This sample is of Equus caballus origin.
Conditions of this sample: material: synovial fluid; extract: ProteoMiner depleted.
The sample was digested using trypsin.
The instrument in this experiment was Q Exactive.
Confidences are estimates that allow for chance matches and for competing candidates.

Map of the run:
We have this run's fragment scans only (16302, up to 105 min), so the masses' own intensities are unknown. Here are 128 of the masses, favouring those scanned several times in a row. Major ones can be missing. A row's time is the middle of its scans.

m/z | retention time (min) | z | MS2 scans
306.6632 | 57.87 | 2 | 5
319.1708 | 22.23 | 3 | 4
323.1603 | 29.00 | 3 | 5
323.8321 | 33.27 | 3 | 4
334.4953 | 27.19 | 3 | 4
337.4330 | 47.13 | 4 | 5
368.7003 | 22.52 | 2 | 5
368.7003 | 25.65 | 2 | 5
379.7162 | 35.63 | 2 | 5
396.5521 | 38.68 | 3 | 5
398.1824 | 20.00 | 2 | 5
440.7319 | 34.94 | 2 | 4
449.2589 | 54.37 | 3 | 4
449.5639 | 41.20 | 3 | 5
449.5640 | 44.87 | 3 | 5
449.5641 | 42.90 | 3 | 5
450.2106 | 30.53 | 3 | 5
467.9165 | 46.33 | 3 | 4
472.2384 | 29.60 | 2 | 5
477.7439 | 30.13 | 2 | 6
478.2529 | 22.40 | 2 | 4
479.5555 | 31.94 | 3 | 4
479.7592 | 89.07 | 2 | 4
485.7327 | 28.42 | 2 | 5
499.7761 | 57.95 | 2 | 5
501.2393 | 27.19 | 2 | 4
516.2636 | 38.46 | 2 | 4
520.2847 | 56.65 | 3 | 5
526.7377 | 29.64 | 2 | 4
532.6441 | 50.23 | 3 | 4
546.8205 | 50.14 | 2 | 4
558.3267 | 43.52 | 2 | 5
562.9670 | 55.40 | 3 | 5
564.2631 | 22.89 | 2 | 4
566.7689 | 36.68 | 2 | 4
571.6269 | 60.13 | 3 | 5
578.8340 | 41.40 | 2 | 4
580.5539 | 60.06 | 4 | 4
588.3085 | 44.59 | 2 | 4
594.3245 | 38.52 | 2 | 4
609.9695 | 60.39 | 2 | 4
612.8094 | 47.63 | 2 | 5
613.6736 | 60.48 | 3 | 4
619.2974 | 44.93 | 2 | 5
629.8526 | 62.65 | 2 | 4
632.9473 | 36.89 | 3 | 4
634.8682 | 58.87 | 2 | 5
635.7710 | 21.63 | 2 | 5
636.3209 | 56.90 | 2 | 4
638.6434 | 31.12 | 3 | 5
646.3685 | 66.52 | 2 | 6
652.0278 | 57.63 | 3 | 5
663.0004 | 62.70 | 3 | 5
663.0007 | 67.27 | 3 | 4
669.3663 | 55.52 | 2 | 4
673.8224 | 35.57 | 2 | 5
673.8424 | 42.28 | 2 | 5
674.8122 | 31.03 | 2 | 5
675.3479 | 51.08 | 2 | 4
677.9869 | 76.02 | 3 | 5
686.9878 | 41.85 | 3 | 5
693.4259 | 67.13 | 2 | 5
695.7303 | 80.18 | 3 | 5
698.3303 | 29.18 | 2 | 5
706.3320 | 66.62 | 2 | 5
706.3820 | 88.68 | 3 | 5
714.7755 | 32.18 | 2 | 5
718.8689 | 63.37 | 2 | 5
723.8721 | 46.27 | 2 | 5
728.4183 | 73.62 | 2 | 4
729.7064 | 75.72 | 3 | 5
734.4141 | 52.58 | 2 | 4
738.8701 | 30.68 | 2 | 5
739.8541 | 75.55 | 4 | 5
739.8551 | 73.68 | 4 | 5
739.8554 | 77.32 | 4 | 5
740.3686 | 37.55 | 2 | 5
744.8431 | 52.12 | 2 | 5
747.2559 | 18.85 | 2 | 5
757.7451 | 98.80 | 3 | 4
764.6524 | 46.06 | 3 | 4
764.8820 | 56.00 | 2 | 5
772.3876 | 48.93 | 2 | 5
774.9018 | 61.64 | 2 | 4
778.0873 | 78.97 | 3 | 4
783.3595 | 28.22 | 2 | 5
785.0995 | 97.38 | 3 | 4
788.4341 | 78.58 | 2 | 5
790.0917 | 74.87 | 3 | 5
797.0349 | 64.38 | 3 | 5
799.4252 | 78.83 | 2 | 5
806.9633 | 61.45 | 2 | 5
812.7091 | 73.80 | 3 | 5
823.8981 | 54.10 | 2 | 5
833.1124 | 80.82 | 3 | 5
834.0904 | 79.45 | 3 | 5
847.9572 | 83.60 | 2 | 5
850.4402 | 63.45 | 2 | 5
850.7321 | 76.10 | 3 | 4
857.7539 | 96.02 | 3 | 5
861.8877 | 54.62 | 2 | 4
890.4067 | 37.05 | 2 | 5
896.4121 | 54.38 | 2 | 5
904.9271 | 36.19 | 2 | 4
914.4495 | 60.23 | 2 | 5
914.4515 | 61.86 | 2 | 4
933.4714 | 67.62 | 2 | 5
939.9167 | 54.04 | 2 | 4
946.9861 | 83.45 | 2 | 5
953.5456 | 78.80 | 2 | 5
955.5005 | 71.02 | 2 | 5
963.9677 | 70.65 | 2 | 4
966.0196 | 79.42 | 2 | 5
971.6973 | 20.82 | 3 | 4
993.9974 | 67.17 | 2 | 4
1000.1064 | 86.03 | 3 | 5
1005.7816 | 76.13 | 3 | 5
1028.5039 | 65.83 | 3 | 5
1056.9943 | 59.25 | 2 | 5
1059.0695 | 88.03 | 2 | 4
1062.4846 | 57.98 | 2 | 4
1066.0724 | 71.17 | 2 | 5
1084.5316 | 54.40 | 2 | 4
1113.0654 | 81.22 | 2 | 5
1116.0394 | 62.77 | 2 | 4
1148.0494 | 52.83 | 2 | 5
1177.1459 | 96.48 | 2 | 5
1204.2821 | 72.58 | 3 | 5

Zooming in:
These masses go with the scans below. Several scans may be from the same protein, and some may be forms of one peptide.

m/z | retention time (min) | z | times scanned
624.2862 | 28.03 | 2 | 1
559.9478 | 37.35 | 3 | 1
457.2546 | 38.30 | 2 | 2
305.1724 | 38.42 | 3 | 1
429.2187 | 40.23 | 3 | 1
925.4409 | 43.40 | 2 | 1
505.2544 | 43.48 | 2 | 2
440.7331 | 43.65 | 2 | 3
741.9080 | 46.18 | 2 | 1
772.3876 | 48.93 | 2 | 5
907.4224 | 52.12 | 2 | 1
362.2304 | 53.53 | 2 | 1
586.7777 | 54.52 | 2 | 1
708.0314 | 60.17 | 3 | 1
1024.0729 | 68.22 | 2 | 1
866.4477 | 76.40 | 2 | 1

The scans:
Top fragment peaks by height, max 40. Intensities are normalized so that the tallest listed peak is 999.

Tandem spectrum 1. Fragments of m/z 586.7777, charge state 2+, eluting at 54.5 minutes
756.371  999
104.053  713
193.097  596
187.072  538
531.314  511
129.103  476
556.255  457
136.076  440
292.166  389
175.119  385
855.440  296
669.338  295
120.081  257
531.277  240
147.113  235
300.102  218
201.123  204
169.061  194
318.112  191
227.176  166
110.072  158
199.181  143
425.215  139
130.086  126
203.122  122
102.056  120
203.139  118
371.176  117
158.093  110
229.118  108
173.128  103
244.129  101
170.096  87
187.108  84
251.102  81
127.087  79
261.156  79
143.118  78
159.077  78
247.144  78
Shortlist:
* EGMVSIMSYR 99%
Identified fragments: 102.056 [a1], 104.053 [imm. M], 136.076 [imm. Y], 158.093 [y1-NH3], 159.077 [a2], 169.061 [b2-H2O], 173.128 [int SI-CO], 175.119 [y1], 187.072 [b2], 187.108 [int VS], 201.123 [int SI], 251.102 [int SY], 300.102 [b3-H2O], 318.112 [b3], 425.215 [y3], 556.255 [y4], 669.338 [y5], 756.371 [y6], 855.440 [y7]

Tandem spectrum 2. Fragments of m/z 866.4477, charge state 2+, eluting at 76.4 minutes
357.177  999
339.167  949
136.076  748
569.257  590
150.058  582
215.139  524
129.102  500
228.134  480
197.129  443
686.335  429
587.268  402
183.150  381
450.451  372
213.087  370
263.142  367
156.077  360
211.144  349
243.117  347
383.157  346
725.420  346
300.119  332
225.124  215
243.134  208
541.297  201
Shortlist:
* EINLAPDSTSVVVSGLM 85%
Identified fragments: 150.058 [y1], 215.139 [a2], 225.124 [b2-H2O], 243.134 [b2], 263.142 [y2], 300.119 [int PDS], 339.167 [b3-H2O], 357.177 [b3], 541.297 [b5], 587.268 [int PDSTSV]

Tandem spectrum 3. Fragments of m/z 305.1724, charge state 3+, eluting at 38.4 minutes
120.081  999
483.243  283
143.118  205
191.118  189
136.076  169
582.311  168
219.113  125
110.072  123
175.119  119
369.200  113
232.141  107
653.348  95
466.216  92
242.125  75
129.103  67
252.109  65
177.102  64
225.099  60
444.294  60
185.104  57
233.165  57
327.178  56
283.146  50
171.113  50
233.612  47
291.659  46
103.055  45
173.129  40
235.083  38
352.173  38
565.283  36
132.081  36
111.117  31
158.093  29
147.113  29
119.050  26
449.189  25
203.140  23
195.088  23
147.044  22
Shortlist:
* IFAVNHGR 99%
Identified fragments: 110.072 [imm. H], 120.081 [imm. F], 143.118 [int AV-CO], 158.093 [y1-NH3], 171.113 [int AV], 175.119 [y1], 185.104 [y3²⁺], 191.118 [int FA-CO], 195.088 [int HG], 219.113 [int FA], 232.141 [y2], 233.165 [a2], 233.612 [y4-NH3²⁺], 242.125 [y4²⁺], 252.109 [int NH], 283.146 [y5-NH3²⁺], 291.659 [y5²⁺], 327.178 [y6²⁺], 352.173 [y3-NH3], 369.200 [y3], 466.216 [y4-NH3], 483.243 [y4], 565.283 [y5-NH3], 582.311 [y5], 653.348 [y6]

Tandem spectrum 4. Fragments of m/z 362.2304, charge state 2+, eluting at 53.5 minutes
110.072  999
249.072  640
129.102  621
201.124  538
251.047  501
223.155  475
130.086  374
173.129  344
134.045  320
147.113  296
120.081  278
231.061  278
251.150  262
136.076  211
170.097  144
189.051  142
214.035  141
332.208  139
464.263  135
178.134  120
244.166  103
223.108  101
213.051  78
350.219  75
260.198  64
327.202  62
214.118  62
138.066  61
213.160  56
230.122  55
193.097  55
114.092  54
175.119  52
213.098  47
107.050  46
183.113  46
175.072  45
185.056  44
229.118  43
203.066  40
Shortlist:
* HLVGGIK 45%
* HIVGGLK 45%
The sequence fits with Ile and with Leu.
Identified fragments, taking the likeliest candidate: 110.072 [imm. H], 129.102 [y1-H2O], 130.086 [y1-NH3], 147.113 [y1], 214.118 [int VGG], 223.155 [a2], 251.150 [b2], 260.198 [y2], 327.202 [int LVGG], 332.208 [b3-H2O], 350.219 [b3], 464.263 [b5]

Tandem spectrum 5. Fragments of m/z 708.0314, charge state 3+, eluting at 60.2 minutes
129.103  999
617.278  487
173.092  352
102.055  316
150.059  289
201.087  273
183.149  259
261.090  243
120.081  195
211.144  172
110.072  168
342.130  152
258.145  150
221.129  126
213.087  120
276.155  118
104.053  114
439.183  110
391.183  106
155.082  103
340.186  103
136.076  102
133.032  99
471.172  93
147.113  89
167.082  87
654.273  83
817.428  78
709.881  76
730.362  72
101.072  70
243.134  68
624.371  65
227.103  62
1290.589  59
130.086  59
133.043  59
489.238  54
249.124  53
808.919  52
Shortlist:
* DGLKPIIDKPPEDSQPLEM 60%
Identified fragments: 101.072 [imm. Q], 102.055 [imm. E], 104.053 [imm. M], 150.059 [y1], 258.145 [a3], 261.090 [y2-H2O], 489.238 [y4], 624.371 [b6], 709.881 [b13²⁺], 808.919 [b15-NH3²⁺], 817.428 [b15²⁺]

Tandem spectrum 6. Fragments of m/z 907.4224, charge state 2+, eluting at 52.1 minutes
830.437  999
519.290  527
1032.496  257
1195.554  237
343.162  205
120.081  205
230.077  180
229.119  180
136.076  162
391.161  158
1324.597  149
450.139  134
Shortlist:
* IDNFEYSDPVDGSISR 90%
Identified fragments: 120.081 [imm. F], 136.076 [imm. Y], 229.119 [b2], 230.077 [int DN], 343.162 [b3], 391.161 [int NFE], 519.290 [y5], 830.437 [y8], 1032.496 [y10], 1195.554 [y11], 1324.597 [y12]

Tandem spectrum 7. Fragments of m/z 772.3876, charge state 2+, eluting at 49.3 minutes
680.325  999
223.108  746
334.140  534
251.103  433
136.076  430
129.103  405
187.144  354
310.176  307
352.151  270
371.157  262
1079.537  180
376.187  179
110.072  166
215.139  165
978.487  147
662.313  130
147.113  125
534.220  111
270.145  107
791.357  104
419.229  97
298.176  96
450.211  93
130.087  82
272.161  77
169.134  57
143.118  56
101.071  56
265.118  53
Shortlist:
* SYTITGLQPGTDYK 99%
Identified fragments: 101.071 [imm. Q], 129.103 [y1-H2O], 130.087 [y1-NH3], 136.076 [imm. Y], 147.113 [y1], 187.144 [int TI-CO], 215.139 [int TI], 223.108 [a2], 251.103 [b2], 265.118 [int YT], 272.161 [int ITG], 310.176 [y2], 334.140 [b3-H2O], 352.151 [b3], 371.157 [int PGTD], 534.220 [int PGTDY], 662.313 [y6-H2O], 680.325 [y6], 791.357 [y7-NH3], 978.487 [y9], 1079.537 [y10]

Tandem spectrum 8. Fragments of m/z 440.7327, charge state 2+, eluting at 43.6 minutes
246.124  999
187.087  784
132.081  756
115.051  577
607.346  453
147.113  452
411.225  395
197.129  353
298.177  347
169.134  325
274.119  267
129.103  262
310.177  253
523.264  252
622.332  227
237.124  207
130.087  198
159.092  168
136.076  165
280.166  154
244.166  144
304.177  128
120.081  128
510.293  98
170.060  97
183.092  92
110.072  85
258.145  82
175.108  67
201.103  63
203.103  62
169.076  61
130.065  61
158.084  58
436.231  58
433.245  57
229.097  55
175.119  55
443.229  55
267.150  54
Shortlist:
* SWPVTYK 99%
Identified fragments: 129.103 [y1-H2O], 130.087 [y1-NH3], 136.076 [imm. Y], 147.113 [y1], 159.092 [imm. W], 246.124 [a2], 274.119 [b2], 280.166 [int PVT-H2O], 298.177 [int PVT], 304.177 [y5²⁺], 310.177 [y2], 411.225 [y3], 510.293 [y4], 607.346 [y5]

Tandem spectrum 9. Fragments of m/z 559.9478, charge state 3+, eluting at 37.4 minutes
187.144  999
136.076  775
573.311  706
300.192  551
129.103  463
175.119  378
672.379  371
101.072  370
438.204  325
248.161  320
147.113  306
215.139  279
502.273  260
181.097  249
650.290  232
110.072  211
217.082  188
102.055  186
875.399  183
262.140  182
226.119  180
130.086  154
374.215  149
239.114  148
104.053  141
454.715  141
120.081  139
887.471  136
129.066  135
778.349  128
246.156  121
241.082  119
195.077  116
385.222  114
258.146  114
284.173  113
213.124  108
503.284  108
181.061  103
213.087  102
Shortlist:
* TLTSMQESQVAQQAR 99%
Identified fragments: 101.072 [imm. Q], 102.055 [imm. E], 104.053 [imm. M], 175.119 [y1], 187.144 [a2], 215.139 [b2], 246.156 [y2], 374.215 [y3], 502.273 [y4], 573.311 [y5], 672.379 [y6], 887.471 [y8]

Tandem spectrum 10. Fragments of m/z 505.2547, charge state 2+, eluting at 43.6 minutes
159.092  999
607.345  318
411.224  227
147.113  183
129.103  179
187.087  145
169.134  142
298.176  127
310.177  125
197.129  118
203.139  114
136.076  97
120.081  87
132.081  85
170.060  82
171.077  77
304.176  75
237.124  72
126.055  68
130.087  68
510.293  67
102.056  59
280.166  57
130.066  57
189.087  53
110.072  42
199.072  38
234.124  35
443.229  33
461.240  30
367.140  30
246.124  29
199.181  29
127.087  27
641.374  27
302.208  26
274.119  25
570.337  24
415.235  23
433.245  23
Relative to scan 8, the neutral mass is about 129.04 Da heavier. The peaks in common include that scan's y1, y2, y3, y4, y5 and y5²⁺.
Shortlist:
* ESWPVTYK 99%
Identified fragments: 102.056 [a1], 129.103 [y1-H2O], 130.087 [y1-NH3], 136.076 [imm. Y], 147.113 [y1], 159.092 [imm. W], 169.134 [int PV-CO], 189.087 [a2], 197.129 [int PV], 199.072 [b2-H2O], 246.124 [int SW-CO], 274.119 [int SW], 280.166 [int PVT-H2O], 298.176 [int PVT], 304.176 [y5²⁺], 310.177 [y2], 411.224 [y3], 461.240 [int PVTY], 510.293 [y4], 607.345 [y5]

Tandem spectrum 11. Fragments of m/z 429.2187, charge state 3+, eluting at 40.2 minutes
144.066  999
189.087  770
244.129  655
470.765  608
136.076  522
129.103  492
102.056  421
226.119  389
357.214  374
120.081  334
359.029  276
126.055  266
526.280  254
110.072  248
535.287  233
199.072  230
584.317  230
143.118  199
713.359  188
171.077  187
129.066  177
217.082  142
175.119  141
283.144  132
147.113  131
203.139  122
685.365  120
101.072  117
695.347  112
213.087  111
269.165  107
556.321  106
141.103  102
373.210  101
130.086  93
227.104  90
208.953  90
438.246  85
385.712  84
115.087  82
Shortlist:
* DTEGLRQELN(-17.03)K 75%
Identified fragments: 101.072 [imm. Q], 102.056 [imm. E], 129.103 [y1-H2O], 130.086 [y1-NH3], 147.113 [y1], 189.087 [a2], 199.072 [b2-H2O], 217.082 [b2], 226.119 [y2-H2O], 227.104 [y2-NH3], 244.129 [y2], 357.214 [y3], 385.712 [y6²⁺], 470.765 [y8²⁺], 526.280 [y9-H2O²⁺], 535.287 [y9²⁺]

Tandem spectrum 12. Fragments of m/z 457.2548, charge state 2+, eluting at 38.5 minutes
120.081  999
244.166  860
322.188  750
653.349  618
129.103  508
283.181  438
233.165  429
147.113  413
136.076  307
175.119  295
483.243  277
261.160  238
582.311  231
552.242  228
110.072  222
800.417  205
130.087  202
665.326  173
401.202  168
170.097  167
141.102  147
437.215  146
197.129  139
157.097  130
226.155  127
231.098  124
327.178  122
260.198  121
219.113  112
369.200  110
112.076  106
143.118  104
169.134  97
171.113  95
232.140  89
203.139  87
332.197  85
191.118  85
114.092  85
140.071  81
Same neutral mass as scan 3, at another charge and at about the same time. The peaks in common include that scan's y1, y2, y3, y4, y5, y6 and y6²⁺.
Shortlist:
* IFAVNHGR 99%
Identified fragments: 110.072 [imm. H], 120.081 [imm. F], 175.119 [y1], 232.140 [y2], 233.165 [a2], 261.160 [b2], 327.178 [y6²⁺], 332.197 [b3], 369.200 [y3], 483.243 [y4], 582.311 [y5], 653.349 [y6], 800.417 [y7]

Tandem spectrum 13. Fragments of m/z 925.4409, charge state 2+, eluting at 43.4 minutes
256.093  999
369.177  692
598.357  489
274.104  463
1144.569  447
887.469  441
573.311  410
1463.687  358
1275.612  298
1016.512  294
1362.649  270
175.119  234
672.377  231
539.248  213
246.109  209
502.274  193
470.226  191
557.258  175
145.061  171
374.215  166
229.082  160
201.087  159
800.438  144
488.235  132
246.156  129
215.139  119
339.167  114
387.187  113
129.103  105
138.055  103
Relative to scan 9, this peptide measures about 172.05 Da heavier. Recurring here: that scan's y1, y2, y3, y4, y5, y6 and y8. Shifted by that mass: scan 9's b2 to 387.187 (b3 here).
Shortlist:
* (+57.02)-DTLTSMQESQVAQQAR 70%
Identified fragments: 145.061 [a1], 175.119 [y1], 215.139 [int TL], 246.109 [a2], 246.156 [y2], 256.093 [b2-H2O], 274.104 [b2], 369.177 [b3-H2O], 374.215 [y3], 387.187 [b3], 470.226 [b4-H2O], 488.235 [b4], 502.274 [y4], 557.258 [b5-H2O], 573.311 [y5], 672.377 [y6], 800.438 [y7], 887.469 [y8], 1016.512 [y9], 1144.569 [y10], 1275.612 [y11], 1362.649 [y12], 1463.687 [y13]

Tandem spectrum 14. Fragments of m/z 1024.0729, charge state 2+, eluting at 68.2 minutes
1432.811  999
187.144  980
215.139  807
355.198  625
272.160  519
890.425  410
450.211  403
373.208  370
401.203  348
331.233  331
Shortlist:
* TITGLEPGTEYTIQVIAIK 60%
Identified fragments: 187.144 [a2], 215.139 [b2], 272.160 [int ITG], 331.233 [y3], 355.198 [b4-H2O], 373.208 [b4], 401.203 [int TGLE], 1432.811 [y13]

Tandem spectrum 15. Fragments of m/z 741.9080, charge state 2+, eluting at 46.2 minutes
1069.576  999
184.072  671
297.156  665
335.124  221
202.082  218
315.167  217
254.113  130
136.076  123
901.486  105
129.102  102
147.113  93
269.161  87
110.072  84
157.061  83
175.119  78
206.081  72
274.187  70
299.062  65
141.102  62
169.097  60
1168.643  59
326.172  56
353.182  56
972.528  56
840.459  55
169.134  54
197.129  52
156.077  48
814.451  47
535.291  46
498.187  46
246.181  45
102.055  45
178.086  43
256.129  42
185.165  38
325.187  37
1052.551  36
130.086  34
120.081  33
Shortlist:
* (+57.02)-GSLVPASAANLQAAR 70%
Identified fragments: 141.102 [int PA-CO], 169.097 [int PA], 169.134 [int VP-CO], 175.119 [y1], 184.072 [b2-H2O], 197.129 [int VP], 202.082 [b2], 256.129 [int PAS], 297.156 [b3-H2O], 315.167 [b3], 535.291 [y11²⁺], 814.451 [y8], 901.486 [y9], 972.528 [y10], 1052.551 [y11-NH3], 1069.576 [y11], 1168.643 [y12]

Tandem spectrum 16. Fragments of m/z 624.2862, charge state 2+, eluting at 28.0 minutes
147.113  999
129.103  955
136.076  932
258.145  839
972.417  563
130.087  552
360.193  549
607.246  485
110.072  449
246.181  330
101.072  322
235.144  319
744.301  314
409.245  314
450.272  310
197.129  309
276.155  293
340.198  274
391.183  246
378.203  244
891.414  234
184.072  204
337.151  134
Shortlist:
* KYC(+57.02)YELDEK 99%
Identified fragments: 129.103 [y1-H2O], 130.087 [y1-NH3], 136.076 [imm. Y], 147.113 [y1], 258.145 [y2-H2O], 276.155 [y2], 391.183 [y3], 744.301 [b5], 972.417 [b7]

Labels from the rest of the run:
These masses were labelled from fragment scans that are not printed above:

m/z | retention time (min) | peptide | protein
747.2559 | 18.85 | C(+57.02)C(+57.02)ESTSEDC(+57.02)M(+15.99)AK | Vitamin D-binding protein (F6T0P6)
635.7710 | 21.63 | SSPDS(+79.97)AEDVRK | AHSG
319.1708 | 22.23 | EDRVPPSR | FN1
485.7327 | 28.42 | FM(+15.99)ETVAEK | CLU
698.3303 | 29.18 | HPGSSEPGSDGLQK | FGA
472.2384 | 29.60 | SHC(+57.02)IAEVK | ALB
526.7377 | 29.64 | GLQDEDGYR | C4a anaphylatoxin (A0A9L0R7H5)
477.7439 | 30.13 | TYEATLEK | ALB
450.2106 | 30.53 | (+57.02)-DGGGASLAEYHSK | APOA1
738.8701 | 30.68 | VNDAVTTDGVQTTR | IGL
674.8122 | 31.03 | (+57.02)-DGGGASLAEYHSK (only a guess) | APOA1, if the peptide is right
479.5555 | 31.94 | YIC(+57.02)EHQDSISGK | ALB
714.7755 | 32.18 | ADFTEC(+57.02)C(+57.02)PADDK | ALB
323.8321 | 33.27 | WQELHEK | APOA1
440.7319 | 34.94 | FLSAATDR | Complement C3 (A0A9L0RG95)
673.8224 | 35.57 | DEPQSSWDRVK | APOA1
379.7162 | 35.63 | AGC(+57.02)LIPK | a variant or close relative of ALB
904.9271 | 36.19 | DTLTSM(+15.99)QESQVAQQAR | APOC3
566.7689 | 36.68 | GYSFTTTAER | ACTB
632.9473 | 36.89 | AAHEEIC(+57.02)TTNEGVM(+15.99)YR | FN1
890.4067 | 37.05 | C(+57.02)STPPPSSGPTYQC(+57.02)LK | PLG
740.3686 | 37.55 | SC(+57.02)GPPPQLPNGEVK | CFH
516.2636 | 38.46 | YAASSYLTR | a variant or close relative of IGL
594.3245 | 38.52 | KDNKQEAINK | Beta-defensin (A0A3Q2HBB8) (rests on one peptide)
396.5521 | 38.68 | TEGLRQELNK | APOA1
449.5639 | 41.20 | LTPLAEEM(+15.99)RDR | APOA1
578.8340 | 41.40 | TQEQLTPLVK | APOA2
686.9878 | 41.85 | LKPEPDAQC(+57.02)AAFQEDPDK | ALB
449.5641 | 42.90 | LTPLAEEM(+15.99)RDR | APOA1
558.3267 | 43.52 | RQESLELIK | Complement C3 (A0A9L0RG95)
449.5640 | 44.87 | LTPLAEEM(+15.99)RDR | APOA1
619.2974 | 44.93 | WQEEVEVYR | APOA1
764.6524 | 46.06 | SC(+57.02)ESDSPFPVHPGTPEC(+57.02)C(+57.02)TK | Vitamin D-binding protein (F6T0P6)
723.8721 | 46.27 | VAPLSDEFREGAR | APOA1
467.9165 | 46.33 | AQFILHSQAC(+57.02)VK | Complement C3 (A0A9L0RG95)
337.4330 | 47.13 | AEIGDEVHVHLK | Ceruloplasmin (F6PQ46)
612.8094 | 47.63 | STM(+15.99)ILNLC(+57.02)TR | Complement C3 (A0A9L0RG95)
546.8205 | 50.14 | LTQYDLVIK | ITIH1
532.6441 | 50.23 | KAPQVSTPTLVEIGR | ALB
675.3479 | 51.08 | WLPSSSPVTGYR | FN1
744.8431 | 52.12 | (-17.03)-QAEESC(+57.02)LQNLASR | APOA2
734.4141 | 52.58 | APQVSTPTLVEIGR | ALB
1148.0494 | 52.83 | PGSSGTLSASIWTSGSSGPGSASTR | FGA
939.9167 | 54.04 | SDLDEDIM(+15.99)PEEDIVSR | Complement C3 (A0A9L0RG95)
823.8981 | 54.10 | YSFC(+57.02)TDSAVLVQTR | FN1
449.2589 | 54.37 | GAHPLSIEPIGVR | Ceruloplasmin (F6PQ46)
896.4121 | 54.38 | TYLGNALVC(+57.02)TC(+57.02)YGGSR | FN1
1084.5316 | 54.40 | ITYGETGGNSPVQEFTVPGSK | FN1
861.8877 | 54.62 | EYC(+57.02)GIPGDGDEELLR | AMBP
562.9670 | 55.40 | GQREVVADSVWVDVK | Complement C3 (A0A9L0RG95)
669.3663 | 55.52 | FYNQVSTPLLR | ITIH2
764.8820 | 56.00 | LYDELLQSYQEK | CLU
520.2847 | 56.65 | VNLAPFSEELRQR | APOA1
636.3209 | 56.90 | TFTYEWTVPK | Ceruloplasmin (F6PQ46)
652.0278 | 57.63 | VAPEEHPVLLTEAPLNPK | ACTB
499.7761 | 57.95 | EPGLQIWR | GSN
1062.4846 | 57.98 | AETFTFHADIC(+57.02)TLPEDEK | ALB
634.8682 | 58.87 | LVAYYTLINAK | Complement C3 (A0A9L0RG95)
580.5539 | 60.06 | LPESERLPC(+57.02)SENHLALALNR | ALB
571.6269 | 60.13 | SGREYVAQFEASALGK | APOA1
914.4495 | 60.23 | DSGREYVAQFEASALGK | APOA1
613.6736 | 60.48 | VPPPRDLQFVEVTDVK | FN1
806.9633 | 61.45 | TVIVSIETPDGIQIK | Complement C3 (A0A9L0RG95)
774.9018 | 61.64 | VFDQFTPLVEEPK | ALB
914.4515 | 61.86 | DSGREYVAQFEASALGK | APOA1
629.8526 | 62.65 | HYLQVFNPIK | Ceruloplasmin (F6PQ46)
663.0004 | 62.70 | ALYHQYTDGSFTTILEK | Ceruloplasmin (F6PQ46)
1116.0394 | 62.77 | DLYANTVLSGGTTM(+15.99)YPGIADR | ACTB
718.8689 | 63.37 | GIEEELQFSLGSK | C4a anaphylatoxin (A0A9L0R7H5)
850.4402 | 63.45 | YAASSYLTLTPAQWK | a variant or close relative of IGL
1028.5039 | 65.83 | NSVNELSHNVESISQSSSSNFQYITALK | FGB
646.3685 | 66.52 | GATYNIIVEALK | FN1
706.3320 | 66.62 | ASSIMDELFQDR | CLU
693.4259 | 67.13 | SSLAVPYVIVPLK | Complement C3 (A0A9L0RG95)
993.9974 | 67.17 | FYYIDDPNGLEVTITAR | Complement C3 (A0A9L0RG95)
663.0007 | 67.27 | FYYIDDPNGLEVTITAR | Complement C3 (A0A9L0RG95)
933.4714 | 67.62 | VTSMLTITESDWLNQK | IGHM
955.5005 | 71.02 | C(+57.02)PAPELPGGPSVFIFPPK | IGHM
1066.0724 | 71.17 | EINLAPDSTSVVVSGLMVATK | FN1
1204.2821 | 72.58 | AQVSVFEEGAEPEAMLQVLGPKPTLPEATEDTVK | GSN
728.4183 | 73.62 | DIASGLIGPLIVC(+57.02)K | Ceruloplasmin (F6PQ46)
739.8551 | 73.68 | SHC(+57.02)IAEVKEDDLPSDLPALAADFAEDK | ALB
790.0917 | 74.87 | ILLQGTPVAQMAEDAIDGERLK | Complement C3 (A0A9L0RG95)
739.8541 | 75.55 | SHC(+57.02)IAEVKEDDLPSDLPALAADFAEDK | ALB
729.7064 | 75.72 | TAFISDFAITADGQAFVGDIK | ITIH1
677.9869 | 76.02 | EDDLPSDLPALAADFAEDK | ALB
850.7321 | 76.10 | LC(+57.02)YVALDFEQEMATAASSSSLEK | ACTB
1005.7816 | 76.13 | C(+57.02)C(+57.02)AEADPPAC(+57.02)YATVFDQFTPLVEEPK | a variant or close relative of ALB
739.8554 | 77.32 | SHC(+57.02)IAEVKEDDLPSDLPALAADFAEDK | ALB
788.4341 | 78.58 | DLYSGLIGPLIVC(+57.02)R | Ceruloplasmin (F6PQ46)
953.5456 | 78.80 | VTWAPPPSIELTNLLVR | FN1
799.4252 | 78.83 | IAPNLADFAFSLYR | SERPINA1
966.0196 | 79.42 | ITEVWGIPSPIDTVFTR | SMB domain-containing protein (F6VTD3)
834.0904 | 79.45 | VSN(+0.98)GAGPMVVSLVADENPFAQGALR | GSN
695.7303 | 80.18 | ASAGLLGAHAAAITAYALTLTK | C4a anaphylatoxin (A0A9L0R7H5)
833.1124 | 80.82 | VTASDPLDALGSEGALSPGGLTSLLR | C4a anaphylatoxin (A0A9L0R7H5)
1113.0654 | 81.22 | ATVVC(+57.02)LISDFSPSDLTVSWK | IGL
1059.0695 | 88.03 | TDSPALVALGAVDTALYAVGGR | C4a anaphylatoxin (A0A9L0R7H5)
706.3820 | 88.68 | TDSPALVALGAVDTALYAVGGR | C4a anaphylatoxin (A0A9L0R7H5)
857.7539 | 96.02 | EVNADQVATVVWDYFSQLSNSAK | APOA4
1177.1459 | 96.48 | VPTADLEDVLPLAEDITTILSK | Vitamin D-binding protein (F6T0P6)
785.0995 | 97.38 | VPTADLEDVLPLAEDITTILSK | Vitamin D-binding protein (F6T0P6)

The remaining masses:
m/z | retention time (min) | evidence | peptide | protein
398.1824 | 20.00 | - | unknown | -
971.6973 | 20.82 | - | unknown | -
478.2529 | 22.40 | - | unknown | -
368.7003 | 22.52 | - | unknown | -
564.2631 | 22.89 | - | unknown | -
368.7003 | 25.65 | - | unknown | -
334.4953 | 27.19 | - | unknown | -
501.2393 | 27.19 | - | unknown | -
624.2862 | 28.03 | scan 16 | KYC(+57.02)YELDEK | VTN
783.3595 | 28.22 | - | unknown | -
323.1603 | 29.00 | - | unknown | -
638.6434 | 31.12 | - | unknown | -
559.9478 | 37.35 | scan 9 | TLTSMQESQVAQQAR | APOC3
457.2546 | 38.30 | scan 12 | IFAVNHGR | FN1
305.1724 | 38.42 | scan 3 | IFAVNHGR | FN1
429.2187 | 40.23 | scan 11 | DTEGLRQELN(-17.03)K (uncertain) | APOA1, if the peptide is right
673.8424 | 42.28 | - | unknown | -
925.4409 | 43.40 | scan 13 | (+57.02)-DTLTSMQESQVAQQAR (uncertain) | APOC3, if the peptide is right
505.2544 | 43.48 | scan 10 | ESWPVTYK | IGHM
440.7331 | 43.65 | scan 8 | SWPVTYK | IGHM
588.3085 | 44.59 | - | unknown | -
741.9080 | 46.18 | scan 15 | (+57.02)-GSLVPASAANLQAAR (uncertain) | ITIH1, if the peptide is right
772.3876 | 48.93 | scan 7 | SYTITGLQPGTDYK | FN1
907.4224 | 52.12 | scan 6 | IDNFEYSDPVDGSISR | PGM1
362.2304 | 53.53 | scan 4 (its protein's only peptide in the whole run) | HLVGGIK (I or L uncertain) | TTC39D (rests on one peptide)
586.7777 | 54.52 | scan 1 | EGMVSIMSYR | Complement C5 (A0A9L0RMF3)
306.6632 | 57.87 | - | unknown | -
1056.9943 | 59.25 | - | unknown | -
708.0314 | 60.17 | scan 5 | DGLKPIIDKPPEDSQPLEM (uncertain) | ITIH1, if the peptide is right
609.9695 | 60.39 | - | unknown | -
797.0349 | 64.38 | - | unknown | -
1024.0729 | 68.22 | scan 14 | TITGLEPGTEYTIQVIAIK (uncertain) | FN1, if the peptide is right
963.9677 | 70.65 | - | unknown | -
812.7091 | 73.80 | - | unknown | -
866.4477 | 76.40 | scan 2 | EINLAPDSTSVVVSGLM | FN1
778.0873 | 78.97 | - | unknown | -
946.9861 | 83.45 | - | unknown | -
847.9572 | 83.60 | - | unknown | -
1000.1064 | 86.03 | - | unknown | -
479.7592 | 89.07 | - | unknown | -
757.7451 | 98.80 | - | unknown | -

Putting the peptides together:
- Scans 2, 3, 7 and 12: 3 peptides of Fibronectin (FN1, Q28377). These scans cover residues 977-984, 1858-1874 and 1958-1971 of its 2477 residues. Scan 14 may belong here too.
- Scans 8 and 10: 2 peptides of Ig mu chain C region (IGHM, A0A3Q2H908). These scans cover residues 297-304 of its 601 residues.